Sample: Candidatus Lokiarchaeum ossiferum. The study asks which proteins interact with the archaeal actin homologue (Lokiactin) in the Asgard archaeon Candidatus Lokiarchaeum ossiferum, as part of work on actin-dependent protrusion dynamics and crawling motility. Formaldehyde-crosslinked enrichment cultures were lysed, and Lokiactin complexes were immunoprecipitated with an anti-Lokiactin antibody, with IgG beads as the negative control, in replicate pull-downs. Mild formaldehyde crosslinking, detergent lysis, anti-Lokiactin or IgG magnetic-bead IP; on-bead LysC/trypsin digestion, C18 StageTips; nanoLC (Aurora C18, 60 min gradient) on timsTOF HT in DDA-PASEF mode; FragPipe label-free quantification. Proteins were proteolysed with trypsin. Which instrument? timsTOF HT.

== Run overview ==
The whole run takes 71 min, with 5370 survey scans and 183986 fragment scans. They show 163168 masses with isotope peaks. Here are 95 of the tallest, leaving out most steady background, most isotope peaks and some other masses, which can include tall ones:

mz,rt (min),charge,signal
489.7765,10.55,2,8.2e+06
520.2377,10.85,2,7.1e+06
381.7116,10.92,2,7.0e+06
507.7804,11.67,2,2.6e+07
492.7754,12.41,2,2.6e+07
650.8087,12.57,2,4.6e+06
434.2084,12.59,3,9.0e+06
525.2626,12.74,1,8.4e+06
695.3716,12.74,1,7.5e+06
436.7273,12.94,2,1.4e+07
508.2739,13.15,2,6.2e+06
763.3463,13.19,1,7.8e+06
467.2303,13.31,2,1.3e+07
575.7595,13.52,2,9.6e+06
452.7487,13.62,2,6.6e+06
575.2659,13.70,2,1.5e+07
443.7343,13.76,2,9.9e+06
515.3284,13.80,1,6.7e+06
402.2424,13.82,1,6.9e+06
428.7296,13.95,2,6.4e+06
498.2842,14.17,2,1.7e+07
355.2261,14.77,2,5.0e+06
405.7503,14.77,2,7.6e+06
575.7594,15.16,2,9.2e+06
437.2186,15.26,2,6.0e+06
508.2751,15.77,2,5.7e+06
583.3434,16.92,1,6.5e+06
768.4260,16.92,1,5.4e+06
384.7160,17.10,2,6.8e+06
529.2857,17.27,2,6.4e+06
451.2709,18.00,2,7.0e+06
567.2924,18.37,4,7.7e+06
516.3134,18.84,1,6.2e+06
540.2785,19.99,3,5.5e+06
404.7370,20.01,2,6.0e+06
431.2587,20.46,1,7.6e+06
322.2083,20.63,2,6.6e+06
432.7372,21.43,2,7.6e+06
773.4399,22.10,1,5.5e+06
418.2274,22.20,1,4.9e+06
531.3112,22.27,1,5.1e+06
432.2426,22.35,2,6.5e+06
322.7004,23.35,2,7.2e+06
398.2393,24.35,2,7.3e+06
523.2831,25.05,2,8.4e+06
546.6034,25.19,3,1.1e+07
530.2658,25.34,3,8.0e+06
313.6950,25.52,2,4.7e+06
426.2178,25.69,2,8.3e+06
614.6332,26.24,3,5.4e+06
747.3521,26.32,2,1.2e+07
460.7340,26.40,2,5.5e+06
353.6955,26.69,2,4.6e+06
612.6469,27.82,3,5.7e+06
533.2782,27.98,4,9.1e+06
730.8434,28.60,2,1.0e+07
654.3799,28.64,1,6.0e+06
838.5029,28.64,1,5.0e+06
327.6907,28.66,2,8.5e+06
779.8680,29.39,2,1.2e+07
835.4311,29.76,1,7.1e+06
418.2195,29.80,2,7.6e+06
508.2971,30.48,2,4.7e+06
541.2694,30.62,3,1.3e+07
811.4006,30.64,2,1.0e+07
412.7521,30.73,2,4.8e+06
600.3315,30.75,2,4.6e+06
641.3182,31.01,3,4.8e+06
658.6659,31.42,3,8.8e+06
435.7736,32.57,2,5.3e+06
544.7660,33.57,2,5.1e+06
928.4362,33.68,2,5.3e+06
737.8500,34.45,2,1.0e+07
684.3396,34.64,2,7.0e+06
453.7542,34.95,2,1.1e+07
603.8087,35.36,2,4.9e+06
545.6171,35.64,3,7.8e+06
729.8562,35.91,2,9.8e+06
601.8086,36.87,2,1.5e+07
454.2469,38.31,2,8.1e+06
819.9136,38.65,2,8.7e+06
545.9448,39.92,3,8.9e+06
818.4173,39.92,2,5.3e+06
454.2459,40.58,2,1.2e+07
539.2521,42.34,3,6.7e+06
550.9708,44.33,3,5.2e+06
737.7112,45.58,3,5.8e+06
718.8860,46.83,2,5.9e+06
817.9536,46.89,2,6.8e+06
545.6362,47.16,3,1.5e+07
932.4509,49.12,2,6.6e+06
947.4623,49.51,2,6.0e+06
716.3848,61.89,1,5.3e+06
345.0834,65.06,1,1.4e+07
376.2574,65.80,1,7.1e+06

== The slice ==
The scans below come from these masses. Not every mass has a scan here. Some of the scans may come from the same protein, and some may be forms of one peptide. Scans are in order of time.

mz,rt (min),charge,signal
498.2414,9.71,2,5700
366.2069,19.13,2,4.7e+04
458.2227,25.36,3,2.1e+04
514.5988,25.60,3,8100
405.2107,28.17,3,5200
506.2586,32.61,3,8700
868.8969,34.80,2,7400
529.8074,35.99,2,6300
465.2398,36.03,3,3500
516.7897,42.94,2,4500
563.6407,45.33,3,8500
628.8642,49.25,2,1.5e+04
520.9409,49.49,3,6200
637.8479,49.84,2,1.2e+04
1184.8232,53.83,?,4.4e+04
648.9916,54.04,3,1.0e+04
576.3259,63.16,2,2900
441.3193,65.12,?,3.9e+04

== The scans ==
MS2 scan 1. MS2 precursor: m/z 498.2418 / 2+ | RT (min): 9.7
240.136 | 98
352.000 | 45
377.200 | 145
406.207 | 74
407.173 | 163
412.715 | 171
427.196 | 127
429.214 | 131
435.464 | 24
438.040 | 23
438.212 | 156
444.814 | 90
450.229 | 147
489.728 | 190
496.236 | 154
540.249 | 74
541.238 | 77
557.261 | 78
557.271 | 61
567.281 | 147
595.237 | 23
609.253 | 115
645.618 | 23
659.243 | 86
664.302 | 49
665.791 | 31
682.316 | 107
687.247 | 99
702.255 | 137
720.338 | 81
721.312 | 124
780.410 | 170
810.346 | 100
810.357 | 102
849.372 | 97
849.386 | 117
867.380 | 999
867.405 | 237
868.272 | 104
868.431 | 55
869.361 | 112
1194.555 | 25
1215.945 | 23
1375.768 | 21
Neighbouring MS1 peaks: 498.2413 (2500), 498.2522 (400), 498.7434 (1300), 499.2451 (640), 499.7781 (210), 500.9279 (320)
First choice: KGENAGYEK
P(correct): 0.99
Source protein: CpXC domain-containing protein (NEF87_002473, A0ABY6HS58)
Peak identities: 429.214 b4; 489.728 p-17(2+); 496.236 y4; 540.249 b6-17; 557.271 b6; 567.281 y5; 664.302 y6-17; 720.338 b7; 810.357 y7; 849.372 b8; 867.380 y8

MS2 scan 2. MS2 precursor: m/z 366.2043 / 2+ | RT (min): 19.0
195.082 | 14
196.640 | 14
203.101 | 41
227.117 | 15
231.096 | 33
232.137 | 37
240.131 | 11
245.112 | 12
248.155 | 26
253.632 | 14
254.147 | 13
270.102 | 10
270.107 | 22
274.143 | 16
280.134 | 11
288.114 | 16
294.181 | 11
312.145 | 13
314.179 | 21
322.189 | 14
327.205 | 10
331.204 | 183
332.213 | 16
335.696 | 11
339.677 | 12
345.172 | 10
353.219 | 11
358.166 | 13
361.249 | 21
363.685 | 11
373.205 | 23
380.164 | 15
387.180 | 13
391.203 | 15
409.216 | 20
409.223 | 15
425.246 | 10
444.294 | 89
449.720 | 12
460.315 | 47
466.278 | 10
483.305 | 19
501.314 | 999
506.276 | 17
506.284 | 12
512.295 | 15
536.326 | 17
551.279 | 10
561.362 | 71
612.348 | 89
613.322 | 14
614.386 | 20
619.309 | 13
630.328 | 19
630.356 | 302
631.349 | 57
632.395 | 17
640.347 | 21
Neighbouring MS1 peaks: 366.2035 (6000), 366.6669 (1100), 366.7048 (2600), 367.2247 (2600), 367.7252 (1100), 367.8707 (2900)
First choice: TEGLVGR
P(correct): 0.99
Source protein: Adenylate kinase (adk, A0ABY6HNS1)
Peak identities: 203.101 a2; 231.096 b2; 232.137 y2; 270.107 b3-18; 288.114 b3; 314.179 y3-17; 331.204 y3; 444.294 y4; 501.314 y5; 612.348 y6-18; 613.322 y6-17; 630.356 y6

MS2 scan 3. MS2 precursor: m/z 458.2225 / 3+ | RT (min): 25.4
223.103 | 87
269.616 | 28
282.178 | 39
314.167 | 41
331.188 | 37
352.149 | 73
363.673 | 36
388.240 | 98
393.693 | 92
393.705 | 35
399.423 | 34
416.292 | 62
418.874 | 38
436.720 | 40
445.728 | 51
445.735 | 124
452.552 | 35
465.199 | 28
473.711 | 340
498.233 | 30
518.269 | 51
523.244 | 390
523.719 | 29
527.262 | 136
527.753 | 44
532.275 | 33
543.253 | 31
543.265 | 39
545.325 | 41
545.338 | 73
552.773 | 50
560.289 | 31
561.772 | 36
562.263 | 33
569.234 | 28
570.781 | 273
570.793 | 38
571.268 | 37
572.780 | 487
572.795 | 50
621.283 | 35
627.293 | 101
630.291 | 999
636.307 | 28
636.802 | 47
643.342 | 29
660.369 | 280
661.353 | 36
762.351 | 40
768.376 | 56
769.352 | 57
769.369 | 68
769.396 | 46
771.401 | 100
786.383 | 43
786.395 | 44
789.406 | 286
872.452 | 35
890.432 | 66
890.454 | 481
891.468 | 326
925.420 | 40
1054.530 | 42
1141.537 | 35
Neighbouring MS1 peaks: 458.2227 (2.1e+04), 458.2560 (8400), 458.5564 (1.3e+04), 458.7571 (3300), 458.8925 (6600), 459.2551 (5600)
First choice: TMSYTEDELRK
P(correct): 0.99
Source protein: Adenylate kinase (adk, A0ABY6HNS1)
Peak identities: 352.149 internal SYT; 416.292 y3; 436.720 y7-18(2+); 445.735 y7(2+); 518.269 y8-18(2+); 527.262 y8(2+); 545.338 y4; 561.772 y9-18(2+); 562.263 y9-17(2+); 570.781 y9(2+); 627.293 y10-18(2+); 636.307 y10(2+); 643.342 y5-17; 660.369 y5; 771.401 y6-18; 789.406 y6; 872.452 y7-18; 890.454 y7

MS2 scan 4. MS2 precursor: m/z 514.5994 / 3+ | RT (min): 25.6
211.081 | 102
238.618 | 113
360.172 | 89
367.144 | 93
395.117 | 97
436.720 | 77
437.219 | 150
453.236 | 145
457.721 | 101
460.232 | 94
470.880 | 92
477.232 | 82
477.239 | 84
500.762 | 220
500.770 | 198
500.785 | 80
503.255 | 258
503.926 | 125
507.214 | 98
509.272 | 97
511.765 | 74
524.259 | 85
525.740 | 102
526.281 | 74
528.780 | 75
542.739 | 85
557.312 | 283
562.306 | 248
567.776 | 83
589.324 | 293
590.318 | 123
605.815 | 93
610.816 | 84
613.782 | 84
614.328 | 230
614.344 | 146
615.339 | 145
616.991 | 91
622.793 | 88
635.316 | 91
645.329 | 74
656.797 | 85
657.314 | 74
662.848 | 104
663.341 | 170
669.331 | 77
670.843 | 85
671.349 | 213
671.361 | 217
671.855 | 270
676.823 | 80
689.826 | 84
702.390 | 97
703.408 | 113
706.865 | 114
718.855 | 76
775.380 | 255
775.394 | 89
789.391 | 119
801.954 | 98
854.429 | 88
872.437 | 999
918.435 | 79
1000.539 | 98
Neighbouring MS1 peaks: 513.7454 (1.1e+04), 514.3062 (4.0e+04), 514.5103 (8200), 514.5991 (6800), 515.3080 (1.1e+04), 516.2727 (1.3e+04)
First choice: EANNLKPGELEEAK
P(correct): 0.99
Source protein: Uncharacterized protein (NEF87_002122, A0ABY6HSK3)
Peak identities: 238.618 y4(2+); 436.720 y8(2+); 477.239 b9(2+); 500.770 y9(2+); 557.312 y10(2+); 589.324 y5; 605.815 y11-17(2+); 614.328 y11(2+); 662.848 y12-17(2+); 671.349 y12(2+); 671.855 y12(2+) 13C; 689.826 b13-17(2+); 706.865 y13(2+); 775.380 y7; 854.429 y8-18; 872.437 y8; 1000.539 y9

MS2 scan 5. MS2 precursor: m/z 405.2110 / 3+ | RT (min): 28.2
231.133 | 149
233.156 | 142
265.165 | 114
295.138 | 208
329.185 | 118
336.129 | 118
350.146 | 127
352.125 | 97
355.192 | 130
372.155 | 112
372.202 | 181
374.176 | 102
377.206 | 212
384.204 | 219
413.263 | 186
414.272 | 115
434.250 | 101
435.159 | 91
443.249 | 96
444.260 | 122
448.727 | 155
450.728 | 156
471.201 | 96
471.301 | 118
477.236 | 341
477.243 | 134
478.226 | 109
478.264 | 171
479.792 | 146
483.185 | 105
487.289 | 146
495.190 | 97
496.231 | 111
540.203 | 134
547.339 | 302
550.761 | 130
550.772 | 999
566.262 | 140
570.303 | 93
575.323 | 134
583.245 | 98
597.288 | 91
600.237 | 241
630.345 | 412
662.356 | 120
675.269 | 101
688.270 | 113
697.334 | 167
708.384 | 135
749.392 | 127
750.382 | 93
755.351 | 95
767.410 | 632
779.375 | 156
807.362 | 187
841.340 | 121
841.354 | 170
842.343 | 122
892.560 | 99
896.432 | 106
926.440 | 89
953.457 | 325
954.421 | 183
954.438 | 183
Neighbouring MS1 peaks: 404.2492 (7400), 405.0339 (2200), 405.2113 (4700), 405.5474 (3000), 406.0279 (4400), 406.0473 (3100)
First choice: IFGEHESPGLK
P(correct): 0.99
Source protein: Uncharacterized protein (NEF87_002122, A0ABY6HSK3)
Peak identities: 384.204 y7(2+); 414.272 y4; 448.727 y8(2+); 471.201 internal FGEH; 477.236 y9(2+); 483.185 internal EHES; 550.772 y10(2+); 566.262 b5-18; 630.345 y6; 749.392 y7-18; 750.382 y7-17; 767.410 y7; 896.432 y8; 926.440 a9; 953.457 y9; 954.438 b9

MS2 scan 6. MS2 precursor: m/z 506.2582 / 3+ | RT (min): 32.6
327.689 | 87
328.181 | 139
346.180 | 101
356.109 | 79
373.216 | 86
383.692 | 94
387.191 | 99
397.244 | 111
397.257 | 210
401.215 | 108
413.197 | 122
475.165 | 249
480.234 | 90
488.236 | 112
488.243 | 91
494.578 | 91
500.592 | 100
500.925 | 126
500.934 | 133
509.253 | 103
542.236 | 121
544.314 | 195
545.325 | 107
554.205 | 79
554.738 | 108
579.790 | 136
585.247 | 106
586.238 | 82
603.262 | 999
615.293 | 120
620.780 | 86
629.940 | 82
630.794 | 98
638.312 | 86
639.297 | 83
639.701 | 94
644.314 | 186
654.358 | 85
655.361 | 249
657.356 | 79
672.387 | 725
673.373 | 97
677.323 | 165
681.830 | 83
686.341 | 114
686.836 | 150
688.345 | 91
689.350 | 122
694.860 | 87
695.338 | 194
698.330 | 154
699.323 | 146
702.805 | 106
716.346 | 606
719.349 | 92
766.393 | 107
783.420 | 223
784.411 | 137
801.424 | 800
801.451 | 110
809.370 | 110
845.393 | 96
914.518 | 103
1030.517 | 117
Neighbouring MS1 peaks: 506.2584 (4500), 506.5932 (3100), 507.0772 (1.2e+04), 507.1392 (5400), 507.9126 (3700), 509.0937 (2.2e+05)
First choice: KTEEDLEQFHLK
P(correct): 0.99
Source protein: CpXC domain-containing protein (NEF87_002473, A0ABY6HS58)
Peak identities: 328.181 y5-17(2+); 397.257 y3; 401.215 y6(2+); 475.165 internal TEED; 488.236 b4; 500.592 p-17(3+); 500.925 p-17(3+) 13C; 542.236 internal EQFH; 579.790 y9(2+); 585.247 b5-18; 586.238 b5-17; 603.262 b5; 620.780 b10-17(2+); 644.314 y10(2+); 655.361 y5-17; 672.387 y5; 677.323 b11-17(2+); 698.330 b6-18; 699.323 b6-17; 716.346 b6; 783.420 y6-18; 801.424 y6; 845.393 b7; 914.518 y7

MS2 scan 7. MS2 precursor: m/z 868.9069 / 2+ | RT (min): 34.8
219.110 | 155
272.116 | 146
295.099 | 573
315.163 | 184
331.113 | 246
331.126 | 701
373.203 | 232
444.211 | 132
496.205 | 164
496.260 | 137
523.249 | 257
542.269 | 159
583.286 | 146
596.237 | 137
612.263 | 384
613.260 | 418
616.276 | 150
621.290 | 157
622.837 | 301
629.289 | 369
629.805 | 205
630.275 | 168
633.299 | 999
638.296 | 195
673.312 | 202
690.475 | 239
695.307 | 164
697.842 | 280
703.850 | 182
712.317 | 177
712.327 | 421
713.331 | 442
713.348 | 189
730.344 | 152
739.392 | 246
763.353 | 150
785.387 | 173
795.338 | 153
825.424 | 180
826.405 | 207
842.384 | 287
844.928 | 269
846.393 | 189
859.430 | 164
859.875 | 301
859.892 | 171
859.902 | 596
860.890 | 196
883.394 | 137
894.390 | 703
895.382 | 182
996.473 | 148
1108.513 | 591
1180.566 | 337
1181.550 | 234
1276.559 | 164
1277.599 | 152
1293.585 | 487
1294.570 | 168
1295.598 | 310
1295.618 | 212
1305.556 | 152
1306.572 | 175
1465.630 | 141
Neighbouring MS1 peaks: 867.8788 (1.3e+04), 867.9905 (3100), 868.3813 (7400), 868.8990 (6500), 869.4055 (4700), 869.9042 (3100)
First choice: (+42.01)-SSNINATITC(+57.02)PTC(+57.02)QK
P(correct): 0.90
Source protein: CpXC domain-containing protein (NEF87_002473, A0ABY6HS58)
Peak identities: 331.126 b3; 444.211 b4; 612.263 b6-17; 616.276 y5-17; 629.289 b6; 633.299 y5; 638.296 y11-18(2+); 703.850 y12(2+); 712.327 b7-18; 730.344 b7; 825.424 b8-18; 826.405 b8-17; 859.892 p-18(2+); 894.390 y7; 1108.513 y9; 1276.559 y11-17; 1293.585 y11

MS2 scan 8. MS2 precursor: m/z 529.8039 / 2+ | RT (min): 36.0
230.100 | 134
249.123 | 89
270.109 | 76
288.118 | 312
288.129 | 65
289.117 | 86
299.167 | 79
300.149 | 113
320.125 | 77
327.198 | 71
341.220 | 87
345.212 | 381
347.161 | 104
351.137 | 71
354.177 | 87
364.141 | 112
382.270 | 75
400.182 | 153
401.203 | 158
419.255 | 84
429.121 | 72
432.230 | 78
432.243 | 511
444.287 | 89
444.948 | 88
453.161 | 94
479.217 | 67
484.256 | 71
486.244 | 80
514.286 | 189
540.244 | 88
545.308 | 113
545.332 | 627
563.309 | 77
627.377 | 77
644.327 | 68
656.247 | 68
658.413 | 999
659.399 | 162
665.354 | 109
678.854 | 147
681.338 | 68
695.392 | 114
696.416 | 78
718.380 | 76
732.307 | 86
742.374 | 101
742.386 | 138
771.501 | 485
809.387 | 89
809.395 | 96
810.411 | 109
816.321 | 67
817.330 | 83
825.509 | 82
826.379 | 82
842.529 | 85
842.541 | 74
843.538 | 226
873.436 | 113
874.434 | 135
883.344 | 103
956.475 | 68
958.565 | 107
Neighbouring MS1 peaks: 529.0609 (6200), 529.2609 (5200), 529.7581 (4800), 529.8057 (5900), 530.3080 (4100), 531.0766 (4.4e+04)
First choice: TDALIISPTK
P(correct): 0.99
Source protein: CpXC domain-containing protein (NEF87_002473, A0ABY6HS58)
Peak identities: 270.109 b3-18; 288.118 b3; 327.198 y3-18; 345.212 y3; 401.203 b4; 432.243 y4; 514.286 b5; 545.332 y5; 627.377 b6; 658.413 y6; 771.501 y7; 825.509 y8-17; 842.529 y8

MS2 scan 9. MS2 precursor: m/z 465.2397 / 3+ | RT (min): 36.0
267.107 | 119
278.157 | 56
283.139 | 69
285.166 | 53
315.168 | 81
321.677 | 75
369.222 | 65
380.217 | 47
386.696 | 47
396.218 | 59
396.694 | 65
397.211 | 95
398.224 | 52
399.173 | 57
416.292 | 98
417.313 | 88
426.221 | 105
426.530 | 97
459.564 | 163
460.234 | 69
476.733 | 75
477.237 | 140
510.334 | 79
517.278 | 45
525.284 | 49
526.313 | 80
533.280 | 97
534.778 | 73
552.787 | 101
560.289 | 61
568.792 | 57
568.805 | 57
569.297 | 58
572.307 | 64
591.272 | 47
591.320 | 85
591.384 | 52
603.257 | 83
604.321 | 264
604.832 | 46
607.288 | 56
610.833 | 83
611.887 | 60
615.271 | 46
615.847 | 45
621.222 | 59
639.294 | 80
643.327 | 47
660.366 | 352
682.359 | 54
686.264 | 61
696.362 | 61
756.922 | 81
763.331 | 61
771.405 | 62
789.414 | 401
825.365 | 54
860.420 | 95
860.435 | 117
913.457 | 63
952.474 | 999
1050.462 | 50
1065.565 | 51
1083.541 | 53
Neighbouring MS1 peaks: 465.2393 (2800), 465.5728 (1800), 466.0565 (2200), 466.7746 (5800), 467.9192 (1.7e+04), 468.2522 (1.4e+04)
First choice: WAAIYEEDIRK
P(correct): 0.99
Source protein: CpXC domain-containing protein (NEF87_002473, A0ABY6HS58)
Peak identities: 321.677 y5-18(2+); 386.696 y6-17(2+); 416.292 y3; 459.564 p-17(3+); 476.733 y7(2+); 477.237 internal AIYE; 533.280 y8(2+); 560.289 y9-17(2+); 568.805 y9(2+); 604.321 y10(2+); 660.366 y5; 771.405 y6-18; 789.414 y6; 952.474 y7; 1065.565 y8

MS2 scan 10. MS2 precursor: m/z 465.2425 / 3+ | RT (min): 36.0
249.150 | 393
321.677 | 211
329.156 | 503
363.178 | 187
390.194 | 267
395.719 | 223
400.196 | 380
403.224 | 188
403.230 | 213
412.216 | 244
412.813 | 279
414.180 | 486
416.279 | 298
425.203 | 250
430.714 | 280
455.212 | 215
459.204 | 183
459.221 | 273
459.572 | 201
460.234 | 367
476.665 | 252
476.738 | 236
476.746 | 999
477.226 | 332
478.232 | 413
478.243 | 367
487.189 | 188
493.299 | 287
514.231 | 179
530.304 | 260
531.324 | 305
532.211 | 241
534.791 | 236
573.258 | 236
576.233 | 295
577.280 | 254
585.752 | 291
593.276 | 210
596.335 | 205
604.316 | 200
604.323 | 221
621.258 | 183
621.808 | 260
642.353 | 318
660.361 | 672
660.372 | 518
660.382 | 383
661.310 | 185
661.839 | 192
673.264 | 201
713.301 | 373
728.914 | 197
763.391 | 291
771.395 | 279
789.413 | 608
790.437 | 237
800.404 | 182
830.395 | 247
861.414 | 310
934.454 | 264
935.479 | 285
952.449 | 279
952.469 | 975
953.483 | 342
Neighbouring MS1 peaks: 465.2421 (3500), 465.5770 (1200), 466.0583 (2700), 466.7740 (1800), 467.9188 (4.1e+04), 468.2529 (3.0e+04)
Same precursor as scan 9 and at about the same time. The peaks in common include that scan's y5, y6, y7, y7(2+) and y10(2+).
First choice: WAAIYEEDIRK
P(correct): 0.99
Source protein: CpXC domain-containing protein (NEF87_002473, A0ABY6HS58)
Peak identities: 321.677 y5-18(2+); 329.156 b3; 459.572 p-17(3+); 476.738 y7(2+); 531.324 y4; 604.316 y10(2+); 642.353 y5-18; 660.372 y5; 771.395 y6-18; 789.413 y6; 934.454 y7-18; 952.469 y7

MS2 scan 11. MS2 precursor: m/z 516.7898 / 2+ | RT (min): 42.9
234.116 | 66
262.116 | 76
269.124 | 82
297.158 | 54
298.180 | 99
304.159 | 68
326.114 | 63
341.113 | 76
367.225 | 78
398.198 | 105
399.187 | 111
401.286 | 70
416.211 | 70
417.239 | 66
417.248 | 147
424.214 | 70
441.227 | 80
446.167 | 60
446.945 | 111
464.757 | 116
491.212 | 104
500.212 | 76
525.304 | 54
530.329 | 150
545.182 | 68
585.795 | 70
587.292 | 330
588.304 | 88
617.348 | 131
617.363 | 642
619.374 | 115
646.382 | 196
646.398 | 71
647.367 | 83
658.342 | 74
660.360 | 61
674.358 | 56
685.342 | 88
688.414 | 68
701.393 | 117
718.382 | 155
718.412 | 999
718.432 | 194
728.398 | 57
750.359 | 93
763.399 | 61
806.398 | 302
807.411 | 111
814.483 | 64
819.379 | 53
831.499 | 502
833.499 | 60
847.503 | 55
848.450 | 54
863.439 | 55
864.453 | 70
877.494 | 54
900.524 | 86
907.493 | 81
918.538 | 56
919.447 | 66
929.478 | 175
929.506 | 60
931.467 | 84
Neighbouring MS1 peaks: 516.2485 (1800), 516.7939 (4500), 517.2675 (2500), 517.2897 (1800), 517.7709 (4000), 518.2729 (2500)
First choice: NSLTSILER
P(correct): 0.99
Source protein: Uncharacterized protein (NEF87_002122, A0ABY6HSK3)
Peak identities: 297.158 b3-18; 304.159 y2; 398.198 b4-18; 399.187 b4-17; 416.211 b4; 417.248 y3; 530.329 y4; 617.363 y5; 701.393 y6-17; 718.412 y6; 814.483 y7-17; 831.499 y7; 900.524 y8-18; 918.538 y8

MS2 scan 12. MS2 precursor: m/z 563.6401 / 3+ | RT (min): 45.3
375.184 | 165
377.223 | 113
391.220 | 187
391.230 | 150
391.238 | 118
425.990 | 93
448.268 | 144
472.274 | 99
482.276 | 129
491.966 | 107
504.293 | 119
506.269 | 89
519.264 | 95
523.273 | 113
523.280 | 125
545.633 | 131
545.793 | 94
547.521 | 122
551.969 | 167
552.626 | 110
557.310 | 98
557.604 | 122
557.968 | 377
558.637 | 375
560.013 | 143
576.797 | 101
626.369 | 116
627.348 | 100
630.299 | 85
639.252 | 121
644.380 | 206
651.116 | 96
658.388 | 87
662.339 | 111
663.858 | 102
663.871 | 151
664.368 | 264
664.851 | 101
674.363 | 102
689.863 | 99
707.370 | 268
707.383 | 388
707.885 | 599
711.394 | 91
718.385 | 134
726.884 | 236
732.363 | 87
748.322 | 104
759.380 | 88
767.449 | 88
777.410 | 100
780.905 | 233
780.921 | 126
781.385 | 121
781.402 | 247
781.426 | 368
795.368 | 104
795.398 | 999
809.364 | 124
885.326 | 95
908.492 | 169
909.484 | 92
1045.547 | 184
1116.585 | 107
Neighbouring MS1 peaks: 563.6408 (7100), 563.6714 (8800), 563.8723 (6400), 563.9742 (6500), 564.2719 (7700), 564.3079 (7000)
First choice: KFSPIAHISTGDLFR
P(correct): 0.99
Source protein: Adenylate kinase (adk, A0ABY6HNS1)
Peak identities: 391.220 b7(2+); 482.276 b9-18(2+); 523.273 y9(2+); 557.968 p-17(3+); 626.369 b6-18; 627.348 b6-17; 644.380 b6; 663.858 y12(2+); 707.383 y13(2+); 707.885 y13(2+) 13C; 780.905 y14(2+); 781.402 y14(2+) 13C; 781.426 b7; 795.398 y7; 908.492 y8; 1045.547 y9; 1116.585 y10

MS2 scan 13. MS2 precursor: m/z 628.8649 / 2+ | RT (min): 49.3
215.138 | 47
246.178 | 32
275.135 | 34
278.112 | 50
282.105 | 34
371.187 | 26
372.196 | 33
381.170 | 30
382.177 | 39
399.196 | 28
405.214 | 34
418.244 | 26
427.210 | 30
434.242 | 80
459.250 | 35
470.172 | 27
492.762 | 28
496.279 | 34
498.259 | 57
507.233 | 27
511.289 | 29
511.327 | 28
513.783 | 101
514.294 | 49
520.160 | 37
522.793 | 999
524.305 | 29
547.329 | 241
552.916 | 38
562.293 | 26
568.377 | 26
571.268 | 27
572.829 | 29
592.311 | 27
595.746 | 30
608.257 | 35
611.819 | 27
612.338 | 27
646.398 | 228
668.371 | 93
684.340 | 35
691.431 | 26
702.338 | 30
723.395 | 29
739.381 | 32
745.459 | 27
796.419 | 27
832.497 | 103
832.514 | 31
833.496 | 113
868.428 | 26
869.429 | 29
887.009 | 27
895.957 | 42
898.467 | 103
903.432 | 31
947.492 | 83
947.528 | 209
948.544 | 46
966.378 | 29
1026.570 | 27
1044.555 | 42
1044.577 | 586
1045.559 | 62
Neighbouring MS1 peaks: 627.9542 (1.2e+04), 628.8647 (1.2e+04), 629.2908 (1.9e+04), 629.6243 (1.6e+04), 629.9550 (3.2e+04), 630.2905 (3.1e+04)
First choice: LVPDSVVIGMVK
P(correct): 0.99
Source protein: Adenylate kinase (adk, A0ABY6HNS1)
Peak identities: 246.178 y2; 434.242 y4; 498.259 internal PDSVV; 513.783 y10-18(2+); 522.793 y10(2+); 547.329 y5; 646.398 y6; 745.459 y7; 832.497 y8; 947.528 y9; 1026.570 y10-18; 1044.577 y10

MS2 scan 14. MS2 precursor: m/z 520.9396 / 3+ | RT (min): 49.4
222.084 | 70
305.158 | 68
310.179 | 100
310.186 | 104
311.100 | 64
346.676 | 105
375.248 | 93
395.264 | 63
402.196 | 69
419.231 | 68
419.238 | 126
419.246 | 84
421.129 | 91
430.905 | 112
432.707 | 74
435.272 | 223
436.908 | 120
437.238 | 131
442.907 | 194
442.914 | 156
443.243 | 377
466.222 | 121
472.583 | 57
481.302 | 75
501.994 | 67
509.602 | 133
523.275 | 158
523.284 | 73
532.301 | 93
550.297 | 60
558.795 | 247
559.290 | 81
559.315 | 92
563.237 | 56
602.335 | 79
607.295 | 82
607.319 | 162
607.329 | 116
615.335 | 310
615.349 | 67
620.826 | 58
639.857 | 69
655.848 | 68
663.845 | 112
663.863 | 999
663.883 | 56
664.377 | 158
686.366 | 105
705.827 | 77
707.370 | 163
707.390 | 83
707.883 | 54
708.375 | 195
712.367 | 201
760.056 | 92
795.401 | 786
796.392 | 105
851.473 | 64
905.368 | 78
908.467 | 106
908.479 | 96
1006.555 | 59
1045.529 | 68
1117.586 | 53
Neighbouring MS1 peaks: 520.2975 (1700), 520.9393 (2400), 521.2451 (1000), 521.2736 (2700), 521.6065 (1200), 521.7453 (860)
Relative to scan 12, the neutral mass is about 128.10 Da lighter. Recurring here: that scan's y7, y8, y9, y9(2+), y12(2+) and y13(2+).
First choice: FSPIAHISTGDLFR
P(correct): 0.99
Source protein: Adenylate kinase (adk, A0ABY6HNS1)
Peak identities: 305.158 y2-17; 419.238 internal PIAH; 435.272 y3; 442.907 y12(3+); 523.275 y9(2+); 550.297 y4; 558.795 y10(2+); 607.319 y5; 615.335 y11(2+); 663.863 y12(2+); 707.370 y13(2+); 708.375 y6; 795.401 y7; 908.479 y8; 1045.529 y9

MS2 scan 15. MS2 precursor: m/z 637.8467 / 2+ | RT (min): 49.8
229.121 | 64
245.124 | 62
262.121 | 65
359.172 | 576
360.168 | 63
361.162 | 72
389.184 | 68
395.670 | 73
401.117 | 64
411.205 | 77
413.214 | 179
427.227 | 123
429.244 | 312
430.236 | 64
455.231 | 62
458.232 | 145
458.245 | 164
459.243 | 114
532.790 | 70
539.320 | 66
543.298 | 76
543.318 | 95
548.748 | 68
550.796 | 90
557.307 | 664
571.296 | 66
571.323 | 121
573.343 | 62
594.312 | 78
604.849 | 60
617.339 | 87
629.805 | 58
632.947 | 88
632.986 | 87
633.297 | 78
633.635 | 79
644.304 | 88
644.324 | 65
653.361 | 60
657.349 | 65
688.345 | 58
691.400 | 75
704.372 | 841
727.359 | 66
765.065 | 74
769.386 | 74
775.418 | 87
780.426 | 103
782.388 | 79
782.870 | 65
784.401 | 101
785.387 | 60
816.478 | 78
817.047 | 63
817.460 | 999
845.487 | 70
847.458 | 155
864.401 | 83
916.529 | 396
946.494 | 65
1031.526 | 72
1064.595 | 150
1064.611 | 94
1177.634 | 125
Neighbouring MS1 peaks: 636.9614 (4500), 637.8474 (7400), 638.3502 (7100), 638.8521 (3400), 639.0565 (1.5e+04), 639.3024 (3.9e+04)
First choice: PNFVLFGAPGAGK
P(correct): 0.99
Source protein: Adenylate kinase (adk, A0ABY6HNS1)
Peak identities: 262.121 internal NF; 359.172 b3; 429.244 y5; 458.245 b4; 557.307 y7; 571.323 b5; 704.372 y8; 775.418 b7; 817.460 y9; 916.529 y10; 1177.634 y12

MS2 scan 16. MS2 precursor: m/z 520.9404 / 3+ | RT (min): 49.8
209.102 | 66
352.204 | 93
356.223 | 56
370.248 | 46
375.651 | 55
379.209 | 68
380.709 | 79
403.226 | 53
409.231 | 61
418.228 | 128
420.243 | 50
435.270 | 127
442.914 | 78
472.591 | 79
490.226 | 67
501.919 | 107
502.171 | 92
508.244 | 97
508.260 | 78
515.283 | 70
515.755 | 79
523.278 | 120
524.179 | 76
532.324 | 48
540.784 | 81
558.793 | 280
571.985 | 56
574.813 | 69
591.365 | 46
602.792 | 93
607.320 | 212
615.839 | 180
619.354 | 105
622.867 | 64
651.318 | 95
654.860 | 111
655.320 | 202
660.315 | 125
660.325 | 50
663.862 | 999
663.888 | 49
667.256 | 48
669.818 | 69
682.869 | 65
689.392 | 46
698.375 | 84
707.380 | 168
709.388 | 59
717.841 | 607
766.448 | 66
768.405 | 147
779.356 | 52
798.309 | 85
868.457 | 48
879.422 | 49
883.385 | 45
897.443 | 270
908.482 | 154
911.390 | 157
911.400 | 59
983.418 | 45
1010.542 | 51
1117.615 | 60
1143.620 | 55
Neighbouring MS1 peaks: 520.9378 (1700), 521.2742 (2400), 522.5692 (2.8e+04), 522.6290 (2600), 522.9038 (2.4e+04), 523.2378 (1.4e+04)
Same precursor as scan 14 and at about the same time. Shared peaks include that scan's y3, y5, y8, y9(2+), y10(2+), y12(2+) and y13(2+).
First choice: FSPIAHISTGDLFR
P(correct): 0.99
Source protein: Adenylate kinase (adk, A0ABY6HNS1)
Peak identities: 418.228 b8-18(2+); 435.270 y3; 523.278 y9(2+); 532.324 internal PIAHI; 558.793 y10(2+); 607.320 y5; 619.354 internal PIAHIS; 654.860 y12-18(2+); 663.862 y12(2+); 698.375 y13-18(2+); 707.380 y13(2+); 908.482 y8

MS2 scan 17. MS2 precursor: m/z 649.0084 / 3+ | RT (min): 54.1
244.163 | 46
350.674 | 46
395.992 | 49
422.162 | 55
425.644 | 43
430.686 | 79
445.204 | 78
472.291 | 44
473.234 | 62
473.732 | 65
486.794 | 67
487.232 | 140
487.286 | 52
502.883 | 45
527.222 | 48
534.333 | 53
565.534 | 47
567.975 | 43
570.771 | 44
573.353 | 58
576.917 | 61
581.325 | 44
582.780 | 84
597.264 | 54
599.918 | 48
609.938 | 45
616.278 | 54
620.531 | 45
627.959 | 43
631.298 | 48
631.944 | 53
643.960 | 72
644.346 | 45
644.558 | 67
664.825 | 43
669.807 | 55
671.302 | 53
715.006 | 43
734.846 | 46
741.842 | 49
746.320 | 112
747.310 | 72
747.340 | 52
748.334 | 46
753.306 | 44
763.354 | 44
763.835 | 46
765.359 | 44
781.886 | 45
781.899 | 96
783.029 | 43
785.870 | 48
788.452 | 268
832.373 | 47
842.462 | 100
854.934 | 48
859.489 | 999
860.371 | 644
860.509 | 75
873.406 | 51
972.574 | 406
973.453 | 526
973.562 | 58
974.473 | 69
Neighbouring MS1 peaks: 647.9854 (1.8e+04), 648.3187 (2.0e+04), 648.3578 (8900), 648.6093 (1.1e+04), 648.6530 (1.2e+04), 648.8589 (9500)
First choice: FHDQAFNIIANTEILAK
P(correct): 0.90
Source protein: Uncharacterized protein (NEF87_002122, A0ABY6HSK3)
Peak identities: 430.686 b7(2+); 486.794 y9(2+); 487.232 b8(2+); 534.333 y10-18(2+); 570.771 b10-17(2+); 746.320 b6; 788.452 y7; 832.373 a7; 842.462 y8-17; 859.489 y8; 860.371 b7; 972.574 y9; 973.453 b8

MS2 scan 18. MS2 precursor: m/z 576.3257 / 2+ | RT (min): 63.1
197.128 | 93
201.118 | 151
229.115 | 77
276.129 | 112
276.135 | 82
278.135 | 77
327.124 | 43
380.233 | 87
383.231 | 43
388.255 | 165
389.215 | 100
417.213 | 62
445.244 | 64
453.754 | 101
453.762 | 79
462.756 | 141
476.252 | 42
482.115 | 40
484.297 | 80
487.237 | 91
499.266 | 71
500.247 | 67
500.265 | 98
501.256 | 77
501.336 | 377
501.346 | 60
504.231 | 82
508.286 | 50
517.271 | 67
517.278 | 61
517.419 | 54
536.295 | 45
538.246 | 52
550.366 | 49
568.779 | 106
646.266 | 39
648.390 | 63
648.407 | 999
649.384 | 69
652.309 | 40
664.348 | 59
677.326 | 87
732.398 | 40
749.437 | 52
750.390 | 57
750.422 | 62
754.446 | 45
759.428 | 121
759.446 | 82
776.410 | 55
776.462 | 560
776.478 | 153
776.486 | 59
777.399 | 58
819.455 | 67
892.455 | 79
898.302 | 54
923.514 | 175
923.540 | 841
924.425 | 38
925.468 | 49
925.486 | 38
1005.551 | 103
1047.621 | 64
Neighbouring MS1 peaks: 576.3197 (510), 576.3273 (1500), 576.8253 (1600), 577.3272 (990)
First choice: DIFQFIQLK
P(correct): 0.98
Source protein: CpXC domain-containing protein (NEF87_002473, A0ABY6HS58)
Peak identities: 229.115 b2; 276.135 internal FQ; 388.255 y3; 389.215 internal IFQ; 453.754 y7-17(2+); 501.336 y4; 517.278 internal QFIQ; 648.407 y5; 759.446 y6-17; 776.462 y6; 892.455 b7; 923.540 y7; 1005.551 b8

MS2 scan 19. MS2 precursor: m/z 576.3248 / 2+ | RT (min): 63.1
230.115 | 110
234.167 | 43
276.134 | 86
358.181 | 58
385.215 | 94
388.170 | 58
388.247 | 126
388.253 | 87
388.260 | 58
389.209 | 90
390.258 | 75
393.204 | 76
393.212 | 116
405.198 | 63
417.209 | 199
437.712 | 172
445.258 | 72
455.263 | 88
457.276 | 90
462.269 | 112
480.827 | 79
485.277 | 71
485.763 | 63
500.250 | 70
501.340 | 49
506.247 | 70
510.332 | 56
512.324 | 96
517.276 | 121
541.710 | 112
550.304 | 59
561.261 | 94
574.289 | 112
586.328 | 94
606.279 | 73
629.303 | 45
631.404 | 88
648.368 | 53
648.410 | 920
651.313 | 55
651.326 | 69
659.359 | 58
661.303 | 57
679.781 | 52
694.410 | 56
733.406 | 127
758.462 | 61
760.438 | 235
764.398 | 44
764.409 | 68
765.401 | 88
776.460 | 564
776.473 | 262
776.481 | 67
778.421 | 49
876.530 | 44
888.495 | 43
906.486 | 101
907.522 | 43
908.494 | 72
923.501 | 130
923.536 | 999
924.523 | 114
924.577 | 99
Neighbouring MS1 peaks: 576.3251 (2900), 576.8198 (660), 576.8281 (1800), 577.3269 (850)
Same precursor as scan 18 and at about the same time. Recurring here: that scan's y3, y4, y5, y6 and y7.
First choice: DIFQFIQLK
P(correct): 0.80
Source protein: CpXC domain-containing protein (NEF87_002473, A0ABY6HS58), if the peptide is right
Peak identities: 358.181 b3-18; 388.253 y3; 462.269 y7(2+); 501.340 y4; 517.276 internal QFIQ; 648.410 y5; 651.313 b5; 764.398 b6; 776.473 y6; 923.536 y7

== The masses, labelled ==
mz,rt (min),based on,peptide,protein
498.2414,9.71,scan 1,KGENAGYEK,CpXC domain-containing protein (A0ABY6HS58)
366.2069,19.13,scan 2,TEGLVGR,adk
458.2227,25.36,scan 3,TMSYTEDELRK,adk
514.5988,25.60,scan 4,EANNLKPGELEEAK,Uncharacterized protein (A0ABY6HSK3)
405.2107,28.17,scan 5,IFGEHESPGLK,Uncharacterized protein (A0ABY6HSK3)
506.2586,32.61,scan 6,KTEEDLEQFHLK,CpXC domain-containing protein (A0ABY6HS58)
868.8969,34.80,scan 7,(+42.01)-SSNINATITC(+57.02)PTC(+57.02)QK,CpXC domain-containing protein (A0ABY6HS58)
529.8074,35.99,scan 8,TDALIISPTK,CpXC domain-containing protein (A0ABY6HS58)
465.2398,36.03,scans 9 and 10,WAAIYEEDIRK,CpXC domain-containing protein (A0ABY6HS58)
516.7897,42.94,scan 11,NSLTSILER,Uncharacterized protein (A0ABY6HSK3)
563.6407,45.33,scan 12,KFSPIAHISTGDLFR,adk
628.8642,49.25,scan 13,LVPDSVVIGMVK,adk
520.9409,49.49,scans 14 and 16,FSPIAHISTGDLFR,adk
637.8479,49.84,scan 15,PNFVLFGAPGAGK,adk
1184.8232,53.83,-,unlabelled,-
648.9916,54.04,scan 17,FHDQAFNIIANTEILAK,Uncharacterized protein (A0ABY6HSK3)
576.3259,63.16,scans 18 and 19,DIFQFIQLK,CpXC domain-containing protein (A0ABY6HS58)
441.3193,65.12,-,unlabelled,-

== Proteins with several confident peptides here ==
- Scans 1, 6, 7, 8, 9, 10 and 18: 6 peptides of CpXC domain-containing protein (NEF87_002473, A0ABY6HS58). These scans cover residues 2-16, 56-64, 73-84, 129-137, 165-174 and 230-240 of its 285 residues. Scan 19 may belong here too.
- Scans 2, 3, 12, 13, 14, 15 and 16: 6 peptides of Adenylate kinase (adk, A0ABY6HNS1). These scans cover residues 2-14, 23-37, 59-70, 189-195 and 201-211 of its 215 residues.
- Scans 4, 5, 11 and 17: 4 peptides of Uncharacterized protein (NEF87_002122, A0ABY6HSK3). These scans cover residues 55-65, 369-382, 416-424 and 428-444 of its 530 residues.